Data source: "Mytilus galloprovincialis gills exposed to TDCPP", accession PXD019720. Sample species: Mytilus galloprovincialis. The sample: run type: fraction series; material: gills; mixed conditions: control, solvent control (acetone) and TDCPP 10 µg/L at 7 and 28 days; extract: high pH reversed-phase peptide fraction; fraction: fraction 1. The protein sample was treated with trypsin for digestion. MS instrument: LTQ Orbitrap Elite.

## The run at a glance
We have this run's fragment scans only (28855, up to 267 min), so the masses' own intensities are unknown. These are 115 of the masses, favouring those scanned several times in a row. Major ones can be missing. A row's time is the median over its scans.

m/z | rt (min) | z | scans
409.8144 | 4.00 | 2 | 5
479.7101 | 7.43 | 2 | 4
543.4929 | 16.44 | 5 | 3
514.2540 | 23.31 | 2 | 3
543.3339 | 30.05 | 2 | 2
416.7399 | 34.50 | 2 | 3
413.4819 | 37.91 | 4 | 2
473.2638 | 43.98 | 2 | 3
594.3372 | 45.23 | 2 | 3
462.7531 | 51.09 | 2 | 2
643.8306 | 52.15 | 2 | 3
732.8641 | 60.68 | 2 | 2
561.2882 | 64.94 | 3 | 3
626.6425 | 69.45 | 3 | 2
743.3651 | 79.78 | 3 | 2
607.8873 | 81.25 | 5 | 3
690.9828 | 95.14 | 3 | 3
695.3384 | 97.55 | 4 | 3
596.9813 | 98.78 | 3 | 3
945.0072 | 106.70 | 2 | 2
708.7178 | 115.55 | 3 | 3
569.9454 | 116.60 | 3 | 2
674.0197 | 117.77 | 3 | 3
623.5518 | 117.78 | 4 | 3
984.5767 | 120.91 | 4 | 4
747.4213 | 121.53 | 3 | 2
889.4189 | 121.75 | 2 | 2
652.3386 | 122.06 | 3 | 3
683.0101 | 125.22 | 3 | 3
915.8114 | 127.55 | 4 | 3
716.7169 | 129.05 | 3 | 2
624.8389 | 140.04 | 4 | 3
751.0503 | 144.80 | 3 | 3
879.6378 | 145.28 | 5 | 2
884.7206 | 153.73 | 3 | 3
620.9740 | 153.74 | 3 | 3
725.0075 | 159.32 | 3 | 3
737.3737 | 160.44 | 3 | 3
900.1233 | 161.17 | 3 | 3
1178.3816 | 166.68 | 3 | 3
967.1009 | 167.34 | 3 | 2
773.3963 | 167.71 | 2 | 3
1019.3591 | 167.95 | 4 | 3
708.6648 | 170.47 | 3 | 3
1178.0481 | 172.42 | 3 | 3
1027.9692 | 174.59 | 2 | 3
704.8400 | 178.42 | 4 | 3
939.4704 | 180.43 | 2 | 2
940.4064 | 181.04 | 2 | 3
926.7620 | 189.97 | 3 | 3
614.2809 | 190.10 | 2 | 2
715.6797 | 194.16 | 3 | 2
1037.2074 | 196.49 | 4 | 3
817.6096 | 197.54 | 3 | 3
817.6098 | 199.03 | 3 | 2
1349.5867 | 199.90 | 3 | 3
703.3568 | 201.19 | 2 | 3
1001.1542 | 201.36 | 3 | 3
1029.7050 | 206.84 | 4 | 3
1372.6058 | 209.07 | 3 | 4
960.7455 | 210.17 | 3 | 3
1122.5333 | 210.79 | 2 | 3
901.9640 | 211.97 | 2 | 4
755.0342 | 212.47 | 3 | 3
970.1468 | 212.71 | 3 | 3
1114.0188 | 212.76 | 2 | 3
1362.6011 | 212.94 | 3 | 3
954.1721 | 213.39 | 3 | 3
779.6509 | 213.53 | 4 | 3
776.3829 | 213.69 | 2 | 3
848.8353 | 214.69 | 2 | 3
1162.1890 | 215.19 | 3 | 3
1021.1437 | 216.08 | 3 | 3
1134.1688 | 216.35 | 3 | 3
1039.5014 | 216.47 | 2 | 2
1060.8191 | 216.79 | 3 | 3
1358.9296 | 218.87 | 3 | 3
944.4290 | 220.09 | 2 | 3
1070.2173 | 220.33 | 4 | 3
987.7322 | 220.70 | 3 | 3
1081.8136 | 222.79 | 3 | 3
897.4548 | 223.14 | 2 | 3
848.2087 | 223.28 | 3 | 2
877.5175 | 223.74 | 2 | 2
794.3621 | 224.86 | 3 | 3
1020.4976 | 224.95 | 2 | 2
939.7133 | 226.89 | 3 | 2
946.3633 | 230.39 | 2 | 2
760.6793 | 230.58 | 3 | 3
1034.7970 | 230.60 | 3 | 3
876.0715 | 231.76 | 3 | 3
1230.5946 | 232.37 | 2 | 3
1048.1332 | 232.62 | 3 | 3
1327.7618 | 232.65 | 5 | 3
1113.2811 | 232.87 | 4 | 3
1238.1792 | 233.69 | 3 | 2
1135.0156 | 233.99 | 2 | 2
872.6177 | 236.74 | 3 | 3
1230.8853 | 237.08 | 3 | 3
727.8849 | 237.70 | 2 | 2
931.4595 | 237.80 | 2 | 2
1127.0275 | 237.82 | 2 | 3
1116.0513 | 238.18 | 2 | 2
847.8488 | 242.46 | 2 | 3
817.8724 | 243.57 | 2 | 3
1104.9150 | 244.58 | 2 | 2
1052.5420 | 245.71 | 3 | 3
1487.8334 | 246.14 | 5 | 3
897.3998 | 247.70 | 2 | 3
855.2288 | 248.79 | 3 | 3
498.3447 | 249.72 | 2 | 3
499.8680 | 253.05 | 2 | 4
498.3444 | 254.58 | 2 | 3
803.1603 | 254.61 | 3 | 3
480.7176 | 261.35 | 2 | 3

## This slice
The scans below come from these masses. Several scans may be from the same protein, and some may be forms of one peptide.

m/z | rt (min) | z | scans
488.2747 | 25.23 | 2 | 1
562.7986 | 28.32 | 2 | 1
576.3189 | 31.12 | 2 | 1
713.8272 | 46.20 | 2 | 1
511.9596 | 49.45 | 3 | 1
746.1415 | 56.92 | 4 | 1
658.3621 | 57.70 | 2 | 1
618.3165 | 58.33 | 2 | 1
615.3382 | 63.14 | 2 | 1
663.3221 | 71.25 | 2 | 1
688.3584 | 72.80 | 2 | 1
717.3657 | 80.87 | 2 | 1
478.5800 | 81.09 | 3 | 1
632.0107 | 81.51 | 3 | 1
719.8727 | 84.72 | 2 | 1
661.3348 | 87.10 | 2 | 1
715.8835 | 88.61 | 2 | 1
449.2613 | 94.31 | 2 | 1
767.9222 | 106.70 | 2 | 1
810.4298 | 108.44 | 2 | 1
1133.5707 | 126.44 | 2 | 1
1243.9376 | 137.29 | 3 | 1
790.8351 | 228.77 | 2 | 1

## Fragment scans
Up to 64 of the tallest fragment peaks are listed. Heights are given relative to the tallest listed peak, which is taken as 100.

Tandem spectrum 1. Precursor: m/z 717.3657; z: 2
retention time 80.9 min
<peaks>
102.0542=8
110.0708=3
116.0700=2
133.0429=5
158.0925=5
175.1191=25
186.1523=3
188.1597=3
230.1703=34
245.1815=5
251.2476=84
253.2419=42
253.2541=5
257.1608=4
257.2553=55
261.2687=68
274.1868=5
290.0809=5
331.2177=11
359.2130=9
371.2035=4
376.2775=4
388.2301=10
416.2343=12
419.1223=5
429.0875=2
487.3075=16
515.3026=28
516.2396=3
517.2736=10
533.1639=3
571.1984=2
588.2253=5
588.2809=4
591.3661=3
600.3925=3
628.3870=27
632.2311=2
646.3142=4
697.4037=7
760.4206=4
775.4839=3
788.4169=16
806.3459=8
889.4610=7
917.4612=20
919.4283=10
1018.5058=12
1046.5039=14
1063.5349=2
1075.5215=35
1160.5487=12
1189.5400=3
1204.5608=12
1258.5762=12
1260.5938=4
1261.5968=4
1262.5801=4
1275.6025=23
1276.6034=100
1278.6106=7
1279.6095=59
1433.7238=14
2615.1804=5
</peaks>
Peak identities:
y9: 1075.5215
cleaved tag: 230.1703
b3: 515.3026
b4: 628.3870
y1: 175.1191
b6: 917.4612
b5: 788.4169
a3: 487.3075
b7: 1046.5039
p: 1433.7238
b2: 416.2343
b8: 1160.5487
y8: 1018.5058
a1: 331.2177
y7: 919.4283
y4: 517.2736
y3: 388.2301
b1: 359.2130
y6: 806.3459
imm E: 102.0542
a6: 889.4610
imm C(cam): 133.0429
y2: 274.1868
C(cam)EE internal: 419.1223
y1-NH3: 158.0925
a5: 760.4206
y3-NH3: 371.2035
y2-NH3: 257.1608
y5: 646.3142
a4: 600.3925
C(cam)EEN internal: 533.1639
Suggested sequence: (tmt)-EGVLC(cam)EENVR
ID confidence: confident
Not ruled out: none in contention
Source protein: Elongation factor 2 (MGAL_10B026869, A0A8B6EYD8)

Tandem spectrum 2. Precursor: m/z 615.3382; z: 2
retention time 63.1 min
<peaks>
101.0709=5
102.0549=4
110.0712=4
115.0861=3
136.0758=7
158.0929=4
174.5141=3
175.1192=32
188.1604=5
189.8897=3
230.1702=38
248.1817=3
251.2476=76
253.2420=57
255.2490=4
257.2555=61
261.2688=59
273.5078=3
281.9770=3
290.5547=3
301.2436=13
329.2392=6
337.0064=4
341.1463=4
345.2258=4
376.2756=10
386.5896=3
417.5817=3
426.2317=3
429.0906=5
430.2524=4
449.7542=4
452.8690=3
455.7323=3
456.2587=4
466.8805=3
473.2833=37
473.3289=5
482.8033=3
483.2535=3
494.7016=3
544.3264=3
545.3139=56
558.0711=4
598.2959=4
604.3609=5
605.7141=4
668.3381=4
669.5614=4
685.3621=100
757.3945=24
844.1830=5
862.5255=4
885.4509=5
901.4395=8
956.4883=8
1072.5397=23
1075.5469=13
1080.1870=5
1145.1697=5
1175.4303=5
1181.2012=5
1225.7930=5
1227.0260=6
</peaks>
Peak identities:
y6: 685.3621
b3: 545.3139
cleaved tag: 230.1702
y4: 473.2833
y1: 175.1192
b5: 757.3945
a1: 301.2436
b7: 956.4883
y8: 901.4395
b1: 329.2392
b6: 885.4509
imm Q: 101.0709
y1-NH3: 158.0929
PDQ internal: 341.1463
y4-NH3: 456.2587
y6-NH3: 668.3381
y3: 345.2258
Suggested sequence: (tmt)-VTDPDQAVR
ID confidence: confident
Not ruled out: none in contention
Source protein: Acyl-CoA dehydrogenase family member 10 (MGAL_10B017474, A0A8B6GBP5)

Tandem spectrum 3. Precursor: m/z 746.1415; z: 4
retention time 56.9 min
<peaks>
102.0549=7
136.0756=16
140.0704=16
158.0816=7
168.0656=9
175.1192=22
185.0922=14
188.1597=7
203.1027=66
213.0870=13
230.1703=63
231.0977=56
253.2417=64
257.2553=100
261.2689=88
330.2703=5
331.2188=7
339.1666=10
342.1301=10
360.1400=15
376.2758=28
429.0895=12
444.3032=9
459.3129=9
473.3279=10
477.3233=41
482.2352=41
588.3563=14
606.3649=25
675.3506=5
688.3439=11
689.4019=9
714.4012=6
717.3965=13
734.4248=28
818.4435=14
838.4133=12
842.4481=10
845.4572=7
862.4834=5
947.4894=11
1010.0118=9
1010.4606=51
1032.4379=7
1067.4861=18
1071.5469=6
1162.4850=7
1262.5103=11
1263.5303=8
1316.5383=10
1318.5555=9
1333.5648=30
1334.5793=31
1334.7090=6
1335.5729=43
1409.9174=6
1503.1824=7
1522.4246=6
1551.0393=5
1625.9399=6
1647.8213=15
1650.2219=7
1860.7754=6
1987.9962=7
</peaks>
Peak identities:
a2: 203.1027
cleaved tag: 230.1703
b2: 231.0977
y2: 477.3233
y4: 734.4248
y1: 376.2758
y3: 606.3649
b3: 360.1400
y3-H2O: 588.3563
y4-NH3: 717.3965
b2-H2O: 213.0870
b3-H2O: 342.1301
PEK(tmt)EE internal: 842.4481
TETK(tmt) internal: 689.4019
b13 2+: 1010.0118
y2-H2O: 459.3129
y5-NH3: 845.4572
imm E: 102.0549
y5: 862.4834
Suggested sequence: TEETETK(tmt)EPEK(tmt)EETQQETK(tmt)
ID confidence: fairly confident
Not ruled out: none in contention
Source protein: 5'-AMP-activated protein kinase subunit beta-1 (MGAL_10B085667, A0A8B6BQ82)

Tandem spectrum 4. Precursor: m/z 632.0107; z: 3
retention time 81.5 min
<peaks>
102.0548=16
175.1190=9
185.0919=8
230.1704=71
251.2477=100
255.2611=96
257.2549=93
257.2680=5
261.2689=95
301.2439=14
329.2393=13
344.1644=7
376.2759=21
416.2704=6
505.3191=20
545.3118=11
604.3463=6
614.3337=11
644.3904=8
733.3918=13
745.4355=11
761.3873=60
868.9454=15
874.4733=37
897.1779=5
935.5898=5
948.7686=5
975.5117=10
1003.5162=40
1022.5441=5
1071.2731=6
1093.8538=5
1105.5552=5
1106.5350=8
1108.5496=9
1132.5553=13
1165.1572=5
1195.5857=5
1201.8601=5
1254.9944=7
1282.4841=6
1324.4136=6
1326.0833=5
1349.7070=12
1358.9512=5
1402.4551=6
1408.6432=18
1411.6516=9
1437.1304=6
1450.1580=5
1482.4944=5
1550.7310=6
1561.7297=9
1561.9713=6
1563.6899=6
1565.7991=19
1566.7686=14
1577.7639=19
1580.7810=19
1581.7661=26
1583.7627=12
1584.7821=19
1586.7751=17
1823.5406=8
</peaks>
Peak identities:
cleaved tag: 230.1704
b5: 761.3873
b7: 1003.5162
b6: 874.4733
y1: 376.2759
y2: 505.3191
y11: 1565.7991
imm E: 102.0548
a1: 301.2439
b1: 329.2393
b8: 1132.5553
a5: 733.3918
y9: 1349.7070
b3: 545.3118
b4-H2O: 614.3337
y4-NH3: 745.4355
y3-NH3: 644.3904
b2: 416.2704
Suggested sequence: (tmt)-VSESELEETREK(tmt)
ID confidence: confident
Not ruled out: none in contention
Source protein: Leucine zipper transcription factor-like protein 1 (MGAL_10B078269, A0A8B6EUH6)

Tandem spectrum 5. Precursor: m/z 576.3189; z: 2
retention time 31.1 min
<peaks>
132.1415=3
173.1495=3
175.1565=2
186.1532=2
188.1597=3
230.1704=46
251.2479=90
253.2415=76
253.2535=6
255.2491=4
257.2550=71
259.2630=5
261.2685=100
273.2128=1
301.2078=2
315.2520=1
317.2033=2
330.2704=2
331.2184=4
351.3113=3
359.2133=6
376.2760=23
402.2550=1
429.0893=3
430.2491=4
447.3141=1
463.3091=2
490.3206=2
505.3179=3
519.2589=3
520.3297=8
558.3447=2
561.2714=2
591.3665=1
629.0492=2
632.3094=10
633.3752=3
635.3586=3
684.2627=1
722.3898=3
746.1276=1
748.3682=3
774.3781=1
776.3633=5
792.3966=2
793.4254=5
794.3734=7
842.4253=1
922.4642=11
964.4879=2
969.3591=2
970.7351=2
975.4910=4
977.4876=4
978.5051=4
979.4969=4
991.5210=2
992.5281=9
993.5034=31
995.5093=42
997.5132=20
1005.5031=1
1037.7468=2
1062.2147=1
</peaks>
Peak identities:
cleaved tag: 230.1704
y1: 376.2760
b4: 632.3094
y3: 520.3297
b1: 359.2133
y6: 793.4254
b6: 776.3633
a1: 331.2184
b2: 430.2491
y4: 635.3586
y5: 722.3898
a6: 748.3682
y2: 463.3091
a2: 402.2550
Suggested sequence: (tmt)-EASDGSK(tmt)
ID confidence: leaning
Not ruled out: (tmt)-SEDAGSK(tmt), doubtful
More than one sequence is compatible with the scan.
Source protein: Mab-21-like HhH/H2TH-like domain-containing protein (MGAL_10B084302, A0A8B6CEX7), if the peptide is right

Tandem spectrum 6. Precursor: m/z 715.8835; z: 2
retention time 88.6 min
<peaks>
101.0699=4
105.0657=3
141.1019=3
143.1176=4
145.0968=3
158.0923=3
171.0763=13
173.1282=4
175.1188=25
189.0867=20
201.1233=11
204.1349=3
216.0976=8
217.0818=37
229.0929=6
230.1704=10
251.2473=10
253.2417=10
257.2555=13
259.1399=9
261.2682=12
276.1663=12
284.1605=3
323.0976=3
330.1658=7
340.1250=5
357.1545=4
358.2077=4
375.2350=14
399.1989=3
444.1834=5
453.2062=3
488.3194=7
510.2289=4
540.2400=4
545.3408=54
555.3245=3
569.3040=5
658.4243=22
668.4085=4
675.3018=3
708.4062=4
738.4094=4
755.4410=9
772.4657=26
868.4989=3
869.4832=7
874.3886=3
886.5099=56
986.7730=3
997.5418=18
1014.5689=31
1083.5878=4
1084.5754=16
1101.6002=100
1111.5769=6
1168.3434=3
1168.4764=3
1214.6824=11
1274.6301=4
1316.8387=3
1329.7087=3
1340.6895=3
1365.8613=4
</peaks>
Peak identities:
y10: 1101.6002
y8: 886.5099
y5: 545.3408
b2: 217.0818
y9: 1014.5689
y7: 772.4657
y1: 175.1188
y6: 658.4243
a2: 189.0867
y9-NH3: 997.5418
y10-NH3: 1084.5754
y3: 375.2350
y2: 276.1663
IS internal: 201.1233
y11: 1214.6824
y7-NH3: 755.4410
y2-NH3: 259.1399
SQ internal: 216.0976
y8-NH3: 869.4832
y4: 488.3194
b3: 330.1658
NN internal: 229.0929
SQNN internal: 444.1834
y3-NH3: 358.2077
imm Q: 101.0699
QNN internal: 357.1545
IS-CO internal: 173.1282
y10-H2O: 1083.5878
y1-NH3: 158.0923
NNIG internal: 399.1989
y12: 1329.7087
y8-H2O: 868.4989
Suggested sequence: TDISQNNIGIVTR
ID confidence: confident
Not ruled out: none in contention
Source protein: Chromo domain-containing protein (MGAL_10B082718, A0A8B6CJE0)

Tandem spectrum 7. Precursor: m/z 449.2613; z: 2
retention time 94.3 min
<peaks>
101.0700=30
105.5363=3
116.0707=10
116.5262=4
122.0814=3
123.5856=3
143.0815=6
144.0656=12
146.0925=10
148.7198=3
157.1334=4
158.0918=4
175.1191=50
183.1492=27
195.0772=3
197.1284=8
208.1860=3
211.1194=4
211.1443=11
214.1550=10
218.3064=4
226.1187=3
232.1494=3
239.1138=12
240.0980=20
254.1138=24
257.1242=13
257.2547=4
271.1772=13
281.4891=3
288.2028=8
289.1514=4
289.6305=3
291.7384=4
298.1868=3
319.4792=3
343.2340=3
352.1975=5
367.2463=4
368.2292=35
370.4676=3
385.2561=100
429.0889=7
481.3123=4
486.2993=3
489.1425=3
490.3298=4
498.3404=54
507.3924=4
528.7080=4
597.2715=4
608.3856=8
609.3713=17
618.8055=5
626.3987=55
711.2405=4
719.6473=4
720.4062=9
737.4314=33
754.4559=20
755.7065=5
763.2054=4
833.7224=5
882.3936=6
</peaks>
Peak identities:
y3: 385.2561
y5: 626.3987
y4: 498.3404
y1: 175.1191
y3-NH3: 368.2292
y6-NH3: 737.4314
imm Q: 101.0700
LP-CO internal: 183.1492
b2-H2O: 254.1138
y6: 754.4559
y5-NH3: 609.3713
QQ internal: 257.1242
y2-NH3: 271.1772
b1: 144.0656
LP internal: 211.1443
a1: 116.0707
y2: 288.2028
y3-H2O: 367.2463
y4-NH3: 481.3123
y1-NH3: 158.0918
Suggested sequence: (ac)-TQQLPIR
ID confidence: confident
Not ruled out: none in contention
Source protein: Clathrin heavy chain (MGAL_10B026917, A0A8B6GYC9)

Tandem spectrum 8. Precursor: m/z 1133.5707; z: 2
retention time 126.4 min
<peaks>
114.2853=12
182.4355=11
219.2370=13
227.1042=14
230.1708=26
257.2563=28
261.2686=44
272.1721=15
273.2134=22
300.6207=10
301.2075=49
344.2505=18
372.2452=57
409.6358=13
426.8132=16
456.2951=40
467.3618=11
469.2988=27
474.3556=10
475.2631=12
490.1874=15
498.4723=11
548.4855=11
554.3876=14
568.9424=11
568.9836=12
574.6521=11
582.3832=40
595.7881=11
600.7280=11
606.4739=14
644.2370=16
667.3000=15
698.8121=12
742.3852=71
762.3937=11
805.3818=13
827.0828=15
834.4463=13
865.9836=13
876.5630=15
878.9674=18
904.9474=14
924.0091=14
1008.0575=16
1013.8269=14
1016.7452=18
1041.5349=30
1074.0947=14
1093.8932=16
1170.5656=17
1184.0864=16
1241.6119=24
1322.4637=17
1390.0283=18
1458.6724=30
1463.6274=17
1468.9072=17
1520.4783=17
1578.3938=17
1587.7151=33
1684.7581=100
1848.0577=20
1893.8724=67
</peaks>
Peak identities:
y16: 1684.7581
y7: 742.3852
b2: 372.2452
b1: 301.2075
y4: 456.2951
b4: 582.3832
y15: 1587.7151
y10: 1041.5349
y14: 1458.6724
b3: 469.2988
cleaved tag: 230.1708
y12: 1241.6119
a1: 273.2134
a2: 344.2505
y11: 1170.5656
PEGC(cam)AE internal: 644.2370
y2: 272.1721
PE internal: 227.1042
a4: 554.3876
Suggested sequence: (tmt)-AAPLPEGC(cam)AEAIDNGDIAPR
ID confidence: confident
Not ruled out: none in contention
Source protein: Elongation factor 2 (MGAL_10B026869, A0A8B6EYD8)

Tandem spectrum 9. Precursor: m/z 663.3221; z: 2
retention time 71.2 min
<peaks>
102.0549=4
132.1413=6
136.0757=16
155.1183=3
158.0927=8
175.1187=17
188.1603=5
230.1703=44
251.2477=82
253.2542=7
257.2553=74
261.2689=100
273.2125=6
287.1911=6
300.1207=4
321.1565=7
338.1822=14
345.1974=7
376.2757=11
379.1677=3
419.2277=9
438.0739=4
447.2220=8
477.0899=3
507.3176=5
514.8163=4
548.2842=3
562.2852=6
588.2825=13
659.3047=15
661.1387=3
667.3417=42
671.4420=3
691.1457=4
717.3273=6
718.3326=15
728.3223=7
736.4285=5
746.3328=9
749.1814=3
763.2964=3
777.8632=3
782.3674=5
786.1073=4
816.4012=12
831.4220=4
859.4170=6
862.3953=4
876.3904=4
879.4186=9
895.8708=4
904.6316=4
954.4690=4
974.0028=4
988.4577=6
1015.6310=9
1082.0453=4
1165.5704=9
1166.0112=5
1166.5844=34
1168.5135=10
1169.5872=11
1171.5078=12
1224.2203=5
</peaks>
Peak identities:
cleaved tag: 230.1703
y5: 667.3417
y1: 175.1187
imm Y: 136.0757
b4: 659.3047
y2: 338.1822
y7: 879.4186
a2: 419.2277
b5: 746.3328
y1-NH3: 158.0927
b2: 447.2220
y2-NH3: 321.1565
b5-H2O: 728.3223
b1: 287.1911
b7: 988.4577
b6: 859.4170
y6: 782.3674
imm E: 102.0549
a6: 831.4220
PN(deam)S internal: 300.1207
y7-NH3: 862.3953
Suggested sequence: (tmt)-GC(cam)PN(deam)SLEYR
ID confidence: confident
Not ruled out: none in contention
Source protein: Inorganic pyrophosphatase (MGAL_10B029702, A0A8B6HD25)

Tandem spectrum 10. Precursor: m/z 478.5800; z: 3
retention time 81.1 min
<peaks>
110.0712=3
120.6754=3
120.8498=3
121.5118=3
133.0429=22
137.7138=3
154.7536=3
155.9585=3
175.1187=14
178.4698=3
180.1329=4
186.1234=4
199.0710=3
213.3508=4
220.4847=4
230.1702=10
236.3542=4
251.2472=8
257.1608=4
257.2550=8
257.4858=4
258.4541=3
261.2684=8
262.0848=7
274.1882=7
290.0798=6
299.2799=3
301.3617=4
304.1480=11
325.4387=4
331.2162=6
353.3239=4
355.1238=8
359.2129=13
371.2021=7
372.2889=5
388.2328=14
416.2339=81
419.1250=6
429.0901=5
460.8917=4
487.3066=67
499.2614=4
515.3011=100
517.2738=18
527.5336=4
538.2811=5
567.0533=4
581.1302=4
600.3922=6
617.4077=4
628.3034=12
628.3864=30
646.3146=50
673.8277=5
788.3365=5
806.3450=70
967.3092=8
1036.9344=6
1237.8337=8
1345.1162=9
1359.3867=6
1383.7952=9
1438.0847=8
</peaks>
Same neutral mass as scan 1, at another charge and at about the same time. Recurring here: scan 1's b3, b4, y1, y2, y3, y4, y5 and y6.
Peak identities:
b3: 515.3011
b2: 416.2339
y6: 806.3450
a3: 487.3066
y5: 646.3146
b4: 628.3864
imm C(cam): 133.0429
y4: 517.2738
y1: 175.1187
y3: 388.2328
b1: 359.2129
y5-H2O: 628.3034
cleaved tag: 230.1702
y2: 274.1882
y3-NH3: 371.2021
C(cam)E-CO internal: 262.0848
a4: 600.3922
C(cam)EE internal: 419.1250
C(cam)E internal: 290.0798
a1: 331.2162
y6-H2O: 788.3365
y4-H2O: 499.2614
y2-NH3: 257.1608
Suggested sequence: (tmt)-EGVLC(cam)EENVR
ID confidence: confident
Not ruled out: none in contention
Source protein: Elongation factor 2 (MGAL_10B026869, A0A8B6EYD8)

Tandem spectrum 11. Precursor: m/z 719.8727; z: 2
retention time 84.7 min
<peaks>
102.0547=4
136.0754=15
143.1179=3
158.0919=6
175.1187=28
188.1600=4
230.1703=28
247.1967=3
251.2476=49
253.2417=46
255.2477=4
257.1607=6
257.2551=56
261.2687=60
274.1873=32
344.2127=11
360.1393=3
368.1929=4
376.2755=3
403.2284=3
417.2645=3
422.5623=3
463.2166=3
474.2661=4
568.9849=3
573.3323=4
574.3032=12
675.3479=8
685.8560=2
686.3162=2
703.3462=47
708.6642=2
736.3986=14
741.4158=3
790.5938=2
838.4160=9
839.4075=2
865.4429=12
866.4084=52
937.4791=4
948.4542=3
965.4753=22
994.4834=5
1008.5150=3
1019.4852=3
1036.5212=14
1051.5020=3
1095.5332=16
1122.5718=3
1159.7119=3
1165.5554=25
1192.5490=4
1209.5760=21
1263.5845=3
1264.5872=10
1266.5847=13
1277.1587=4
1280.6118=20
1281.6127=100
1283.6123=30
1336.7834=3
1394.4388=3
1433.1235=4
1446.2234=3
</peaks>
Peak identities:
b5: 866.4084
b4: 703.3462
y2: 274.1873
cleaved tag: 230.1703
y1: 175.1187
b8: 1165.5554
b6: 965.4753
y9: 1095.5332
imm Y: 136.0754
b7: 1036.5212
y6: 736.3986
b3: 574.3032
y7: 865.4429
b1: 344.2127
a5: 838.4160
a4: 675.3479
y1-NH3: 158.0919
y2-NH3: 257.1607
y8: 994.4834
y4: 474.2661
a6: 937.4791
y5: 573.3323
imm E: 102.0547
a2: 417.2645
y3: 403.2284
b6-NH3: 948.4542
b7-NH3: 1019.4852
EYVA internal: 463.2166
TEE internal: 360.1393
a7: 1008.5150
b4-NH3: 686.3162
Suggested sequence: (tmt)-NTEEYVAEVR
ID confidence: confident
Not ruled out: none in contention
Source protein: Glutathione S-transferase (MGAL_10B082469, A0A8B6E267)

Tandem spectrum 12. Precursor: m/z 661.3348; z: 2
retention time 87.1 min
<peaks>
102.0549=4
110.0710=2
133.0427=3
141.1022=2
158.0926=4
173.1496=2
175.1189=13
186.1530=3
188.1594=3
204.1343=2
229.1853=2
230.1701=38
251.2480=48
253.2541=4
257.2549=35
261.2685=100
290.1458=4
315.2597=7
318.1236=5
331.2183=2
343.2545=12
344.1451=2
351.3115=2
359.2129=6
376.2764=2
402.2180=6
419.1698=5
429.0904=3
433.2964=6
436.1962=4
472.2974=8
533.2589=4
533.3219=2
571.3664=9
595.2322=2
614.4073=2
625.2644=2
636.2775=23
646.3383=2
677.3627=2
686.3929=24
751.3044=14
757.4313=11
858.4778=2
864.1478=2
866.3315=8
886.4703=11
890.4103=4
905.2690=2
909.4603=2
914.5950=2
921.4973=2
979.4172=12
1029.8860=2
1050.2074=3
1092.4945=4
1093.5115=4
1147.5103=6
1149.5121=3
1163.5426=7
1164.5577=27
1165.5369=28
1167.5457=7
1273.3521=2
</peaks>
Peak identities:
cleaved tag: 230.1701
b4: 686.3929
y5: 636.2775
y6: 751.3044
y1: 175.1189
b1: 343.2545
y8: 979.4172
b6: 886.4703
b5: 757.4313
b3: 571.3664
y7: 866.3315
a1: 315.2597
y2-NH3: 318.1236
y3-NH3: 419.1698
y1-NH3: 158.0926
y3: 436.1962
imm E: 102.0549
imm C(cam): 133.0427
IDD internal: 344.1451
a6: 858.4778
Suggested sequence: (tmt)-LIDDAETC(cam)R
ID confidence: confident
Not ruled out: none in contention
Source protein: Dynein heavy chain, axonemal (MGAL_10B002493, A0A8B6FN07)

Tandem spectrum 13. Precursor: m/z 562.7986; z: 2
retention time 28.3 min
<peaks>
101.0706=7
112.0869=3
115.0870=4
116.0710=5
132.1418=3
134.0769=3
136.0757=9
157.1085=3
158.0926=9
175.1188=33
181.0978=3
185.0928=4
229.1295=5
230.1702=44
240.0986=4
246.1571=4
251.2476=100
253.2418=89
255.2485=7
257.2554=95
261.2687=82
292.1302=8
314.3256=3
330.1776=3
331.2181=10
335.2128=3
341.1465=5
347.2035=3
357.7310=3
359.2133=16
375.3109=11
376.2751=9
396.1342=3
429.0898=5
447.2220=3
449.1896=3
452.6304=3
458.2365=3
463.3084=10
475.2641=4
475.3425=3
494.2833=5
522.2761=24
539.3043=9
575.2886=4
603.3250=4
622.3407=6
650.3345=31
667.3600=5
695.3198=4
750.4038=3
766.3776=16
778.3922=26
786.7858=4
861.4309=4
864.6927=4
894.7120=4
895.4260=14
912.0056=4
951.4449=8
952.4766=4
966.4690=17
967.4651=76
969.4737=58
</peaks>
Peak identities:
cleaved tag: 230.1702
y1: 175.1188
b3: 650.3345
b4: 778.3922
b2: 522.2761
b1: 359.2133
y6: 766.3776
a1: 331.2181
y1-NH3: 158.0926
imm Y: 136.0757
imm Q: 101.0706
a3: 622.3407
a2: 494.2833
y2-NH3: 229.1295
y5: 603.3250
y2: 246.1571
b5-H2O: 861.4309
y4: 475.2641
imm R-NH3: 112.0869
y3-NH3: 330.1776
y1-H2O: 157.1085
y3: 347.2035
y4-NH3: 458.2365
Suggested sequence: (tmt)-EYQQTAR
ID confidence: confident
Not ruled out: none in contention
Source protein: Medium-chain specific acyl-CoA dehydrogenase, mitochondrial (MGAL_10B094572, A0A8B6GGQ7)

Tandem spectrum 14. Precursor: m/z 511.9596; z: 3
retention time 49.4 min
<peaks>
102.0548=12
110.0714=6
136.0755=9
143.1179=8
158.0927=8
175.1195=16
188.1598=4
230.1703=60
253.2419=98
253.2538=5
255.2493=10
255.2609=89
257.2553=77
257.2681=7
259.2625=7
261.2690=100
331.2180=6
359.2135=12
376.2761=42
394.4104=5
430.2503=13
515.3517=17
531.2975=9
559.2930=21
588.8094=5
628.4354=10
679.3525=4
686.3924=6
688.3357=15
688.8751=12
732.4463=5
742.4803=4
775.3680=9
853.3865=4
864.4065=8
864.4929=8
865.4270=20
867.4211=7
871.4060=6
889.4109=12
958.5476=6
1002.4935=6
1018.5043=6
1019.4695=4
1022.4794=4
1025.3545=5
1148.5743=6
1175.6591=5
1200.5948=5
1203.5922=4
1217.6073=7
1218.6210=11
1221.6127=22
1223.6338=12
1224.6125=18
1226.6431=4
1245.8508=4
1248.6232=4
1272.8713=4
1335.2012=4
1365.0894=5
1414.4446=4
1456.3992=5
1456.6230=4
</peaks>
Peak identities:
cleaved tag: 230.1703
y1: 376.2761
b3: 559.2930
y2-NH3: 515.3517
b4: 688.3357
b2: 430.2503
b6: 889.4109
b1: 359.2135
imm E: 102.0548
y3-NH3: 628.4354
a3: 531.2975
b5: 775.3680
b7: 1002.4935
a1: 331.2180
y6-NH3: 958.5476
b6-H2O: 871.4060
y8: 1175.6591
y4-NH3: 742.4803
Suggested sequence: (tmt)-EAEESNLRK(tmt)
ID confidence: confident
Not ruled out: none in contention
Source protein: Adenylate kinase (MGAL_10B025828, A0A8B6CT20)

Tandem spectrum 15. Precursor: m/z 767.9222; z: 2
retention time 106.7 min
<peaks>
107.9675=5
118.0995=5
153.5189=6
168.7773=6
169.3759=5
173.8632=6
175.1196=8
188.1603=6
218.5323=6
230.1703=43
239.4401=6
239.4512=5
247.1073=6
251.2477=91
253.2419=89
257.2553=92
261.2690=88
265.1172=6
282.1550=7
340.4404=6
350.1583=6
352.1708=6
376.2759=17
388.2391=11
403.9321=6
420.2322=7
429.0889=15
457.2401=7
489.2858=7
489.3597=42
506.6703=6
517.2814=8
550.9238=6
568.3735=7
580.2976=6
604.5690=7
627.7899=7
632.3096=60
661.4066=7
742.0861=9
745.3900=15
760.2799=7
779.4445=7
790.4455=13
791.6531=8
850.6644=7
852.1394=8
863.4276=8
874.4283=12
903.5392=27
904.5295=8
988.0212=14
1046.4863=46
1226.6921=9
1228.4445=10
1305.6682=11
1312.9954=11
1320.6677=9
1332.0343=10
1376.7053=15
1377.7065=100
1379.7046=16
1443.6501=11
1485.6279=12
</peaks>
Peak identities:
b4: 632.3096
b8: 1046.4863
cleaved tag: 230.1703
y2: 489.3597
y6: 903.5392
y1: 376.2759
b5: 745.3900
y5: 790.4455
b6: 874.4283
a2: 388.2391
b3: 517.2814
y4: 661.4066
a3: 489.2858
Suggested sequence: (tmt)-GETDLEGDLK(tmt)
ID confidence: confident
Not ruled out: none in contention
Source protein: Bifunctional polynucleotide phosphatase/kinase (MGAL_10B068040, A0A8B6GZQ1)

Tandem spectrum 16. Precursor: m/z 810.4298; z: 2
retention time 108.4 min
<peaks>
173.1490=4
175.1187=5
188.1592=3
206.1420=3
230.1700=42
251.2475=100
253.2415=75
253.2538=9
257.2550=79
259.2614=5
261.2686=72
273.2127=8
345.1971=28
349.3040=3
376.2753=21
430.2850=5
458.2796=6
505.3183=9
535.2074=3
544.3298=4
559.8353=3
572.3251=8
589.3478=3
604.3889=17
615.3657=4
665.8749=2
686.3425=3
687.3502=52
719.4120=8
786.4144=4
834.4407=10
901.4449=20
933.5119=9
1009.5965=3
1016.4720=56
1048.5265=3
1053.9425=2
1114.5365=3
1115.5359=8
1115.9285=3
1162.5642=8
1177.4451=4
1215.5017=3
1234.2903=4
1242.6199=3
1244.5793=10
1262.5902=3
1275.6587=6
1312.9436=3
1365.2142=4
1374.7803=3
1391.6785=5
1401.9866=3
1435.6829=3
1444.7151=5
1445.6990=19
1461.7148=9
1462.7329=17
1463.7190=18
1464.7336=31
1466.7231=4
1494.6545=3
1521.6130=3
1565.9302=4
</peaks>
Peak identities:
b7: 1016.4720
b4: 687.3502
cleaved tag: 230.1700
b1: 345.1971
y1: 376.2753
b6: 901.4449
y3: 604.3889
b9: 1244.5793
y5: 834.4407
y6: 933.5119
y2: 505.3183
y4: 719.4120
b3: 572.3251
b8: 1115.5359
y8: 1162.5642
b2: 458.2796
y9: 1275.6587
a2: 430.2850
a3: 544.3298
b5: 786.4144
y7: 1048.5265
Suggested sequence: (tmt)-DLNDVDDVEK(tmt)
ID confidence: confident
Not ruled out: none in contention
Source protein: Inorganic pyrophosphatase (MGAL_10B029702, A0A8B6HD25)

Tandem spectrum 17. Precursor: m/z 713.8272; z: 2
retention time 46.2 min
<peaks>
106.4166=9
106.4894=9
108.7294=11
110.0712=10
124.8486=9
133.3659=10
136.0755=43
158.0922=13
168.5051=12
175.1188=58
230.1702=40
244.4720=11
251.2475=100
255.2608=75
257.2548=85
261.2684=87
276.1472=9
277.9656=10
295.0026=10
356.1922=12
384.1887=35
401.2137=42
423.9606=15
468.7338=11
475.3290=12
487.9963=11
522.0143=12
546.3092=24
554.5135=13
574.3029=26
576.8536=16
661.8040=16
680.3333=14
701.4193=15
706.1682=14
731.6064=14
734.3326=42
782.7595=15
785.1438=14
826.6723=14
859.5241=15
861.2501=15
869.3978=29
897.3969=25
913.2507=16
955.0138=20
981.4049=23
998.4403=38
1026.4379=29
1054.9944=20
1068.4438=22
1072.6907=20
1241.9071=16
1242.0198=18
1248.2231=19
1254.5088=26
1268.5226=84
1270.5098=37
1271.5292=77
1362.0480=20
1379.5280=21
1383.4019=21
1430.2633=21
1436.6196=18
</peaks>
Peak identities:
y1: 175.1188
imm Y: 136.0755
b4: 734.3326
y3: 401.2137
cleaved tag: 230.1702
a6: 998.4403
y3-NH3: 384.1887
b6: 1026.4379
a5: 869.3978
b3: 574.3029
b5: 897.3969
a3: 546.3092
y7: 981.4049
y8: 1068.4438
y1-NH3: 158.0922
Suggested sequence: (tmt)-ESQC(cam)YEPER
ID confidence: confident
Not ruled out: none in contention
Source protein: Clathrin heavy chain (MGAL_10B026917, A0A8B6GYC9)

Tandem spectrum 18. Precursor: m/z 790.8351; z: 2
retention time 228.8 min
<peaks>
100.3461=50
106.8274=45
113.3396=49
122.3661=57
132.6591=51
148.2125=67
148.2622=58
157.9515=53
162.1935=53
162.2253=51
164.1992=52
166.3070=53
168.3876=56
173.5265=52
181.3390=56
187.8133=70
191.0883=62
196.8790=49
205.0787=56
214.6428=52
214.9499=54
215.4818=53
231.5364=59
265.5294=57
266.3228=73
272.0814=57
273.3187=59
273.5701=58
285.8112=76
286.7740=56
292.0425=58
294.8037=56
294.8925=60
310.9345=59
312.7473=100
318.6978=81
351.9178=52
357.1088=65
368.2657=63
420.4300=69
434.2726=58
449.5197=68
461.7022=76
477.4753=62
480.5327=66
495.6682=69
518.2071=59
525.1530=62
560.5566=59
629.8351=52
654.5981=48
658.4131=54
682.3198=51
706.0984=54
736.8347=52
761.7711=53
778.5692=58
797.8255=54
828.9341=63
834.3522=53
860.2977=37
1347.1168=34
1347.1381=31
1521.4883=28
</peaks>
Peak identities: -
Suggested sequence: no peptide assigned

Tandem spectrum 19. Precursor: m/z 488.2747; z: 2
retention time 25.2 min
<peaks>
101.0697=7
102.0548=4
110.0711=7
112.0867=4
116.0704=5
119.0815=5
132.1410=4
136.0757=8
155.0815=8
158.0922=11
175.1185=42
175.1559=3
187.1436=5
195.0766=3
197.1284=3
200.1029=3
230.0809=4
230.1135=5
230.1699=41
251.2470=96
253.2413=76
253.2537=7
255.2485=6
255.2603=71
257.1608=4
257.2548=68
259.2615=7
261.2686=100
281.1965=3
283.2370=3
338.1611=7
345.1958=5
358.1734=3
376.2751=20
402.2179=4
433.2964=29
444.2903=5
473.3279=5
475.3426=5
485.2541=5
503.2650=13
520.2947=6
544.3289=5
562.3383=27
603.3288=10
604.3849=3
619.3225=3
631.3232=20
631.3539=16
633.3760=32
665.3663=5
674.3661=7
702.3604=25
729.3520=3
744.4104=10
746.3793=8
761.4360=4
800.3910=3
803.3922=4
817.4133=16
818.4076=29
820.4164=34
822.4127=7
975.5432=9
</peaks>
Peak identities:
y1: 175.1185
cleaved tag: 230.1699
b5: 702.3604
b4: 631.3232
y6: 631.3539
b3: 503.2650
y1-NH3: 158.0922
a4: 603.3288
p: 975.5432
imm Q: 101.0697
a5: 674.3661
b1: 345.1958
b3-H2O: 485.2541
b2: 402.2179
y2-NH3: 257.1608
imm R-NH3: 112.0867
Suggested sequence: (tmt)-DGTQAVR
ID confidence: leaning
Not ruled out: none in contention
Source protein: Sperm-associated antigen 17 (MGAL_10B059837, A0A8B6EU46), if the peptide is right

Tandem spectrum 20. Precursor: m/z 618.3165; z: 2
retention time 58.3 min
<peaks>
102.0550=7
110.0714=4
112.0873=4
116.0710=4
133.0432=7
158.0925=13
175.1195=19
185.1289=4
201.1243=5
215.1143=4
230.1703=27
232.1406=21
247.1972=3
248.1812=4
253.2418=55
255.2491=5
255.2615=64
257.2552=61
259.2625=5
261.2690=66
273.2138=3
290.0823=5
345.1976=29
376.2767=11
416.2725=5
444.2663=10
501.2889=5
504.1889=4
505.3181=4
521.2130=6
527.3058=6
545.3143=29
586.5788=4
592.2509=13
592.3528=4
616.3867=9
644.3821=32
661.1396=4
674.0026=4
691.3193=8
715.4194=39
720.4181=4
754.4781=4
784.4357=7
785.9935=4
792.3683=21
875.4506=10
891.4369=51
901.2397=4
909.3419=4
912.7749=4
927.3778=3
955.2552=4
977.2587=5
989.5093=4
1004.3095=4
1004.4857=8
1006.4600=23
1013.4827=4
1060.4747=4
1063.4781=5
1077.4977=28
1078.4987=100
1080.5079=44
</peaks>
Peak identities:
y8: 891.4369
b5: 715.4194
b4: 644.3821
b3: 545.3143
b1: 345.1976
cleaved tag: 230.1703
y2: 232.1406
y7: 792.3683
y1: 175.1195
y5: 592.2509
y1-NH3: 158.0925
b6: 875.4506
b2: 444.2663
a4: 616.3867
y6: 691.3193
b7: 1004.4857
imm E: 102.0550
imm C(cam): 133.0432
y4: 521.2130
b3-H2O: 527.3058
a2: 416.2725
y4-NH3: 504.1889
imm R-NH3: 112.0873
y2-NH3: 215.1143
Suggested sequence: (tmt)-DVTVAC(cam)EGR
ID confidence: confident
Not ruled out: none in contention
Source protein: Agrin (MGAL_10B025405, A0A8B6BVN2)

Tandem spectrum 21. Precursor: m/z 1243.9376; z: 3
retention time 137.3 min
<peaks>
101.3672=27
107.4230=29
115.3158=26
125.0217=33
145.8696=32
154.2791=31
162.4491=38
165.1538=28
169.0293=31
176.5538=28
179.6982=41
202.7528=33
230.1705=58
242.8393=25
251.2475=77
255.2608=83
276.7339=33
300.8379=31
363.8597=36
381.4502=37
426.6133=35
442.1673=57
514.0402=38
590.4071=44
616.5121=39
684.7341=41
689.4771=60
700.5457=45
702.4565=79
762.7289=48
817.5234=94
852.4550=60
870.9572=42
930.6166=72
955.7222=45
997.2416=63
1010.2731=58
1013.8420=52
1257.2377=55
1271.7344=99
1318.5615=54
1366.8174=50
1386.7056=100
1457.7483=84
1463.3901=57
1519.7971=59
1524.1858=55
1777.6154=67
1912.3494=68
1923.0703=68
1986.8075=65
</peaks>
Peak identities:
b8: 1386.7056
y9: 1271.7344
y5: 817.5234
b9: 1457.7483
b2: 702.4565
y6: 930.6166
y4: 689.4771
cleaved tag: 230.1705
y3: 590.4071
Suggested sequence: (tmt)-K(tmt)DPEVEDDAPADDDEDDEPEDIQVTIK(tmt)
ID confidence: fairly confident
Not ruled out: none in contention
Source protein: Cytochrome b-c1 complex subunit 6 (MGAL_10B044473, A0A8B6F2U6)

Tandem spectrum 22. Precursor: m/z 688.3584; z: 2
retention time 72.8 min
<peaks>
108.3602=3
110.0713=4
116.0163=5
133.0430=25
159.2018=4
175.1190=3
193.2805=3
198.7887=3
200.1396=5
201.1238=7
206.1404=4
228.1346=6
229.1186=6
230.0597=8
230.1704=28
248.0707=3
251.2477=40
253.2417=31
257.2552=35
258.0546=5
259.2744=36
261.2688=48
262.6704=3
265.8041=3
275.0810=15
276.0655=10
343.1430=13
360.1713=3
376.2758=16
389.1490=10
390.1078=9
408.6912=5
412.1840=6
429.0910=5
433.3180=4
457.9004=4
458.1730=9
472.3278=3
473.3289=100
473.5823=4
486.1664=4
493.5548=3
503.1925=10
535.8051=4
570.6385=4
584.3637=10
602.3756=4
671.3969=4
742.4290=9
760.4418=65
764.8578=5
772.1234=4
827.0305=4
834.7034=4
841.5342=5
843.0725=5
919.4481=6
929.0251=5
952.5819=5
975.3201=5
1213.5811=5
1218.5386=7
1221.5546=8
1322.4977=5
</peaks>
Peak identities:
y2: 473.3289
y5: 760.4418
cleaved tag: 230.1704
imm C(cam): 133.0430
y1: 376.2758
b4: 503.1925
y3-H2O: 584.3637
b3: 389.1490
y5-H2O: 742.4290
DC(cam)N internal: 390.1078
a2: 201.1238
b2: 229.1186
y4-H2O: 671.3969
b4-NH3: 486.1664
y3: 602.3756
Suggested sequence: LDC(cam)NIASEPK(tmt)
ID confidence: confident
Not ruled out: none in contention
Source protein: RRM domain-containing protein (MGAL_10B048552, A0A8B6E7S3)

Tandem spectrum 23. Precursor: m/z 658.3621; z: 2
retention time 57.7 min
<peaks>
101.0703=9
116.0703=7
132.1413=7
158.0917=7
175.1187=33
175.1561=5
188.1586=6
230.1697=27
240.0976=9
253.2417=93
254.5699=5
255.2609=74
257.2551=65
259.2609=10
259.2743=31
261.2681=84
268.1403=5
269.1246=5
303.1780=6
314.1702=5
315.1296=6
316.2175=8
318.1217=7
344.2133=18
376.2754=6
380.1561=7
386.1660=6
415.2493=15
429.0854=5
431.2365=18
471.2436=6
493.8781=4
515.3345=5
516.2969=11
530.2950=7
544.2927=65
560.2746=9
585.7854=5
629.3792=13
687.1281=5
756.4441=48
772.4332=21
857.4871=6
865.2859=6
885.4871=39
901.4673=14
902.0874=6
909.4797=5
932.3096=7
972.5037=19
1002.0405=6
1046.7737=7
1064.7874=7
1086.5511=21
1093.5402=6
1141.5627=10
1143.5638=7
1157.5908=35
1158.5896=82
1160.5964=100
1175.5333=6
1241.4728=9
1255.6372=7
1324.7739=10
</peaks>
Peak identities:
b3: 544.2927
b5: 756.4441
b6: 885.4871
y1: 175.1187
cleaved tag: 230.1697
y6: 772.4332
y8: 972.5037
y3: 431.2365
b1: 344.2133
b2: 415.2493
y7: 901.4673
a3: 516.2969
imm Q: 101.0703
y4: 560.2746
a1: 316.2175
y1-NH3: 158.0917
EQQ internal: 386.1660
y2: 303.1780
a6: 857.4871
ELVE internal: 471.2436
AEL internal: 314.1702
Suggested sequence: (tmt)-NAELVEQQR
ID confidence: confident
Not ruled out: none in contention
Source protein: Radial spoke 3 protein (MGAL_10B012158, A0A8B6HJ18)

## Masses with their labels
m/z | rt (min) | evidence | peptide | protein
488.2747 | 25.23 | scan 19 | (tmt)-DGTQAVR (uncertain) | Sperm-associated antigen 17 (A0A8B6EU46), if the peptide is right
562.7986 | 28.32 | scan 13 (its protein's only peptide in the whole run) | (tmt)-EYQQTAR | Medium-chain specific acyl-CoA dehydrogenase, mitochondrial (A0A8B6GGQ7) (rests on one peptide)
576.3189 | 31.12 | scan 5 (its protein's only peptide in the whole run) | (tmt)-EASDGSK(tmt) (uncertain) | Mab-21-like HhH/H2TH-like domain-containing protein (A0A8B6CEX7), if the peptide is right (rests on one peptide)
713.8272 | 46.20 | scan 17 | (tmt)-ESQC(cam)YEPER | Clathrin heavy chain (A0A8B6GYC9)
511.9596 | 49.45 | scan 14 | (tmt)-EAEESNLRK(tmt) | Adenylate kinase (A0A8B6CT20)
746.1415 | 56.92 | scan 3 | TEETETK(tmt)EPEK(tmt)EETQQETK(tmt) | 5'-AMP-activated protein kinase subunit beta-1 (A0A8B6BQ82)
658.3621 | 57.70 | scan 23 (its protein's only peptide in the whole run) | (tmt)-NAELVEQQR | Radial spoke 3 protein (A0A8B6HJ18) (rests on one peptide)
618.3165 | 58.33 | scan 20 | (tmt)-DVTVAC(cam)EGR | Agrin (A0A8B6BVN2)
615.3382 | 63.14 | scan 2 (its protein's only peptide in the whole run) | (tmt)-VTDPDQAVR | Acyl-CoA dehydrogenase family member 10 (A0A8B6GBP5) (rests on one peptide)
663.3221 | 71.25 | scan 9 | (tmt)-GC(cam)PN(deam)SLEYR | Inorganic pyrophosphatase (A0A8B6HD25)
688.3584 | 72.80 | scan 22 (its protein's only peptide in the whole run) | LDC(cam)NIASEPK(tmt) | RRM domain-containing protein (A0A8B6E7S3) (rests on one peptide)
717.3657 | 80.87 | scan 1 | (tmt)-EGVLC(cam)EENVR | Elongation factor 2 (A0A8B6EYD8)
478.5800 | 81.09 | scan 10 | (tmt)-EGVLC(cam)EENVR | Elongation factor 2 (A0A8B6EYD8)
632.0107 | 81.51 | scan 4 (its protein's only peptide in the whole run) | (tmt)-VSESELEETREK(tmt) | Leucine zipper transcription factor-like protein 1 (A0A8B6EUH6) (rests on one peptide)
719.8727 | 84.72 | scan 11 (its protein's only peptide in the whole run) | (tmt)-NTEEYVAEVR | Glutathione S-transferase (A0A8B6E267) (rests on one peptide)
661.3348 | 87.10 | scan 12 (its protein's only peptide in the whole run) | (tmt)-LIDDAETC(cam)R | Dynein heavy chain, axonemal (A0A8B6FN07) (rests on one peptide)
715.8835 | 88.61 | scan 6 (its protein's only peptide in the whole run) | TDISQNNIGIVTR | Chromo domain-containing protein (A0A8B6CJE0) (rests on one peptide)
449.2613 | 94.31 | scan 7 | (ac)-TQQLPIR | Clathrin heavy chain (A0A8B6GYC9)
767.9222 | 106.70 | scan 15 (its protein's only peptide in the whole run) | (tmt)-GETDLEGDLK(tmt) | Bifunctional polynucleotide phosphatase/kinase (A0A8B6GZQ1) (rests on one peptide)
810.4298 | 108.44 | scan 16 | (tmt)-DLNDVDDVEK(tmt) | Inorganic pyrophosphatase (A0A8B6HD25)
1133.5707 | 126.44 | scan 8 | (tmt)-AAPLPEGC(cam)AEAIDNGDIAPR | Elongation factor 2 (A0A8B6EYD8)
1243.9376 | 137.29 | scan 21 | (tmt)-K(tmt)DPEVEDDAPADDDEDDEPEDIQVTIK(tmt) | Cytochrome b-c1 complex subunit 6 (A0A8B6F2U6)
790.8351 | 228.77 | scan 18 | unknown | -

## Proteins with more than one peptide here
- Scans 1, 8 and 10: 2 peptides of Elongation factor 2 (MGAL_10B026869, A0A8B6EYD8). These scans cover residues 590-609 and 673-682 of its 842 residues.
- Scans 7 and 17: 2 peptides of Clathrin heavy chain (MGAL_10B026917, A0A8B6GYC9). These scans cover residues 2-8 and 756-764 of its 1681 residues.
- Scans 9 and 16: 2 peptides of Inorganic pyrophosphatase (MGAL_10B029702, A0A8B6HD25). These scans cover residues 57-65 and 217-226 of its 336 residues.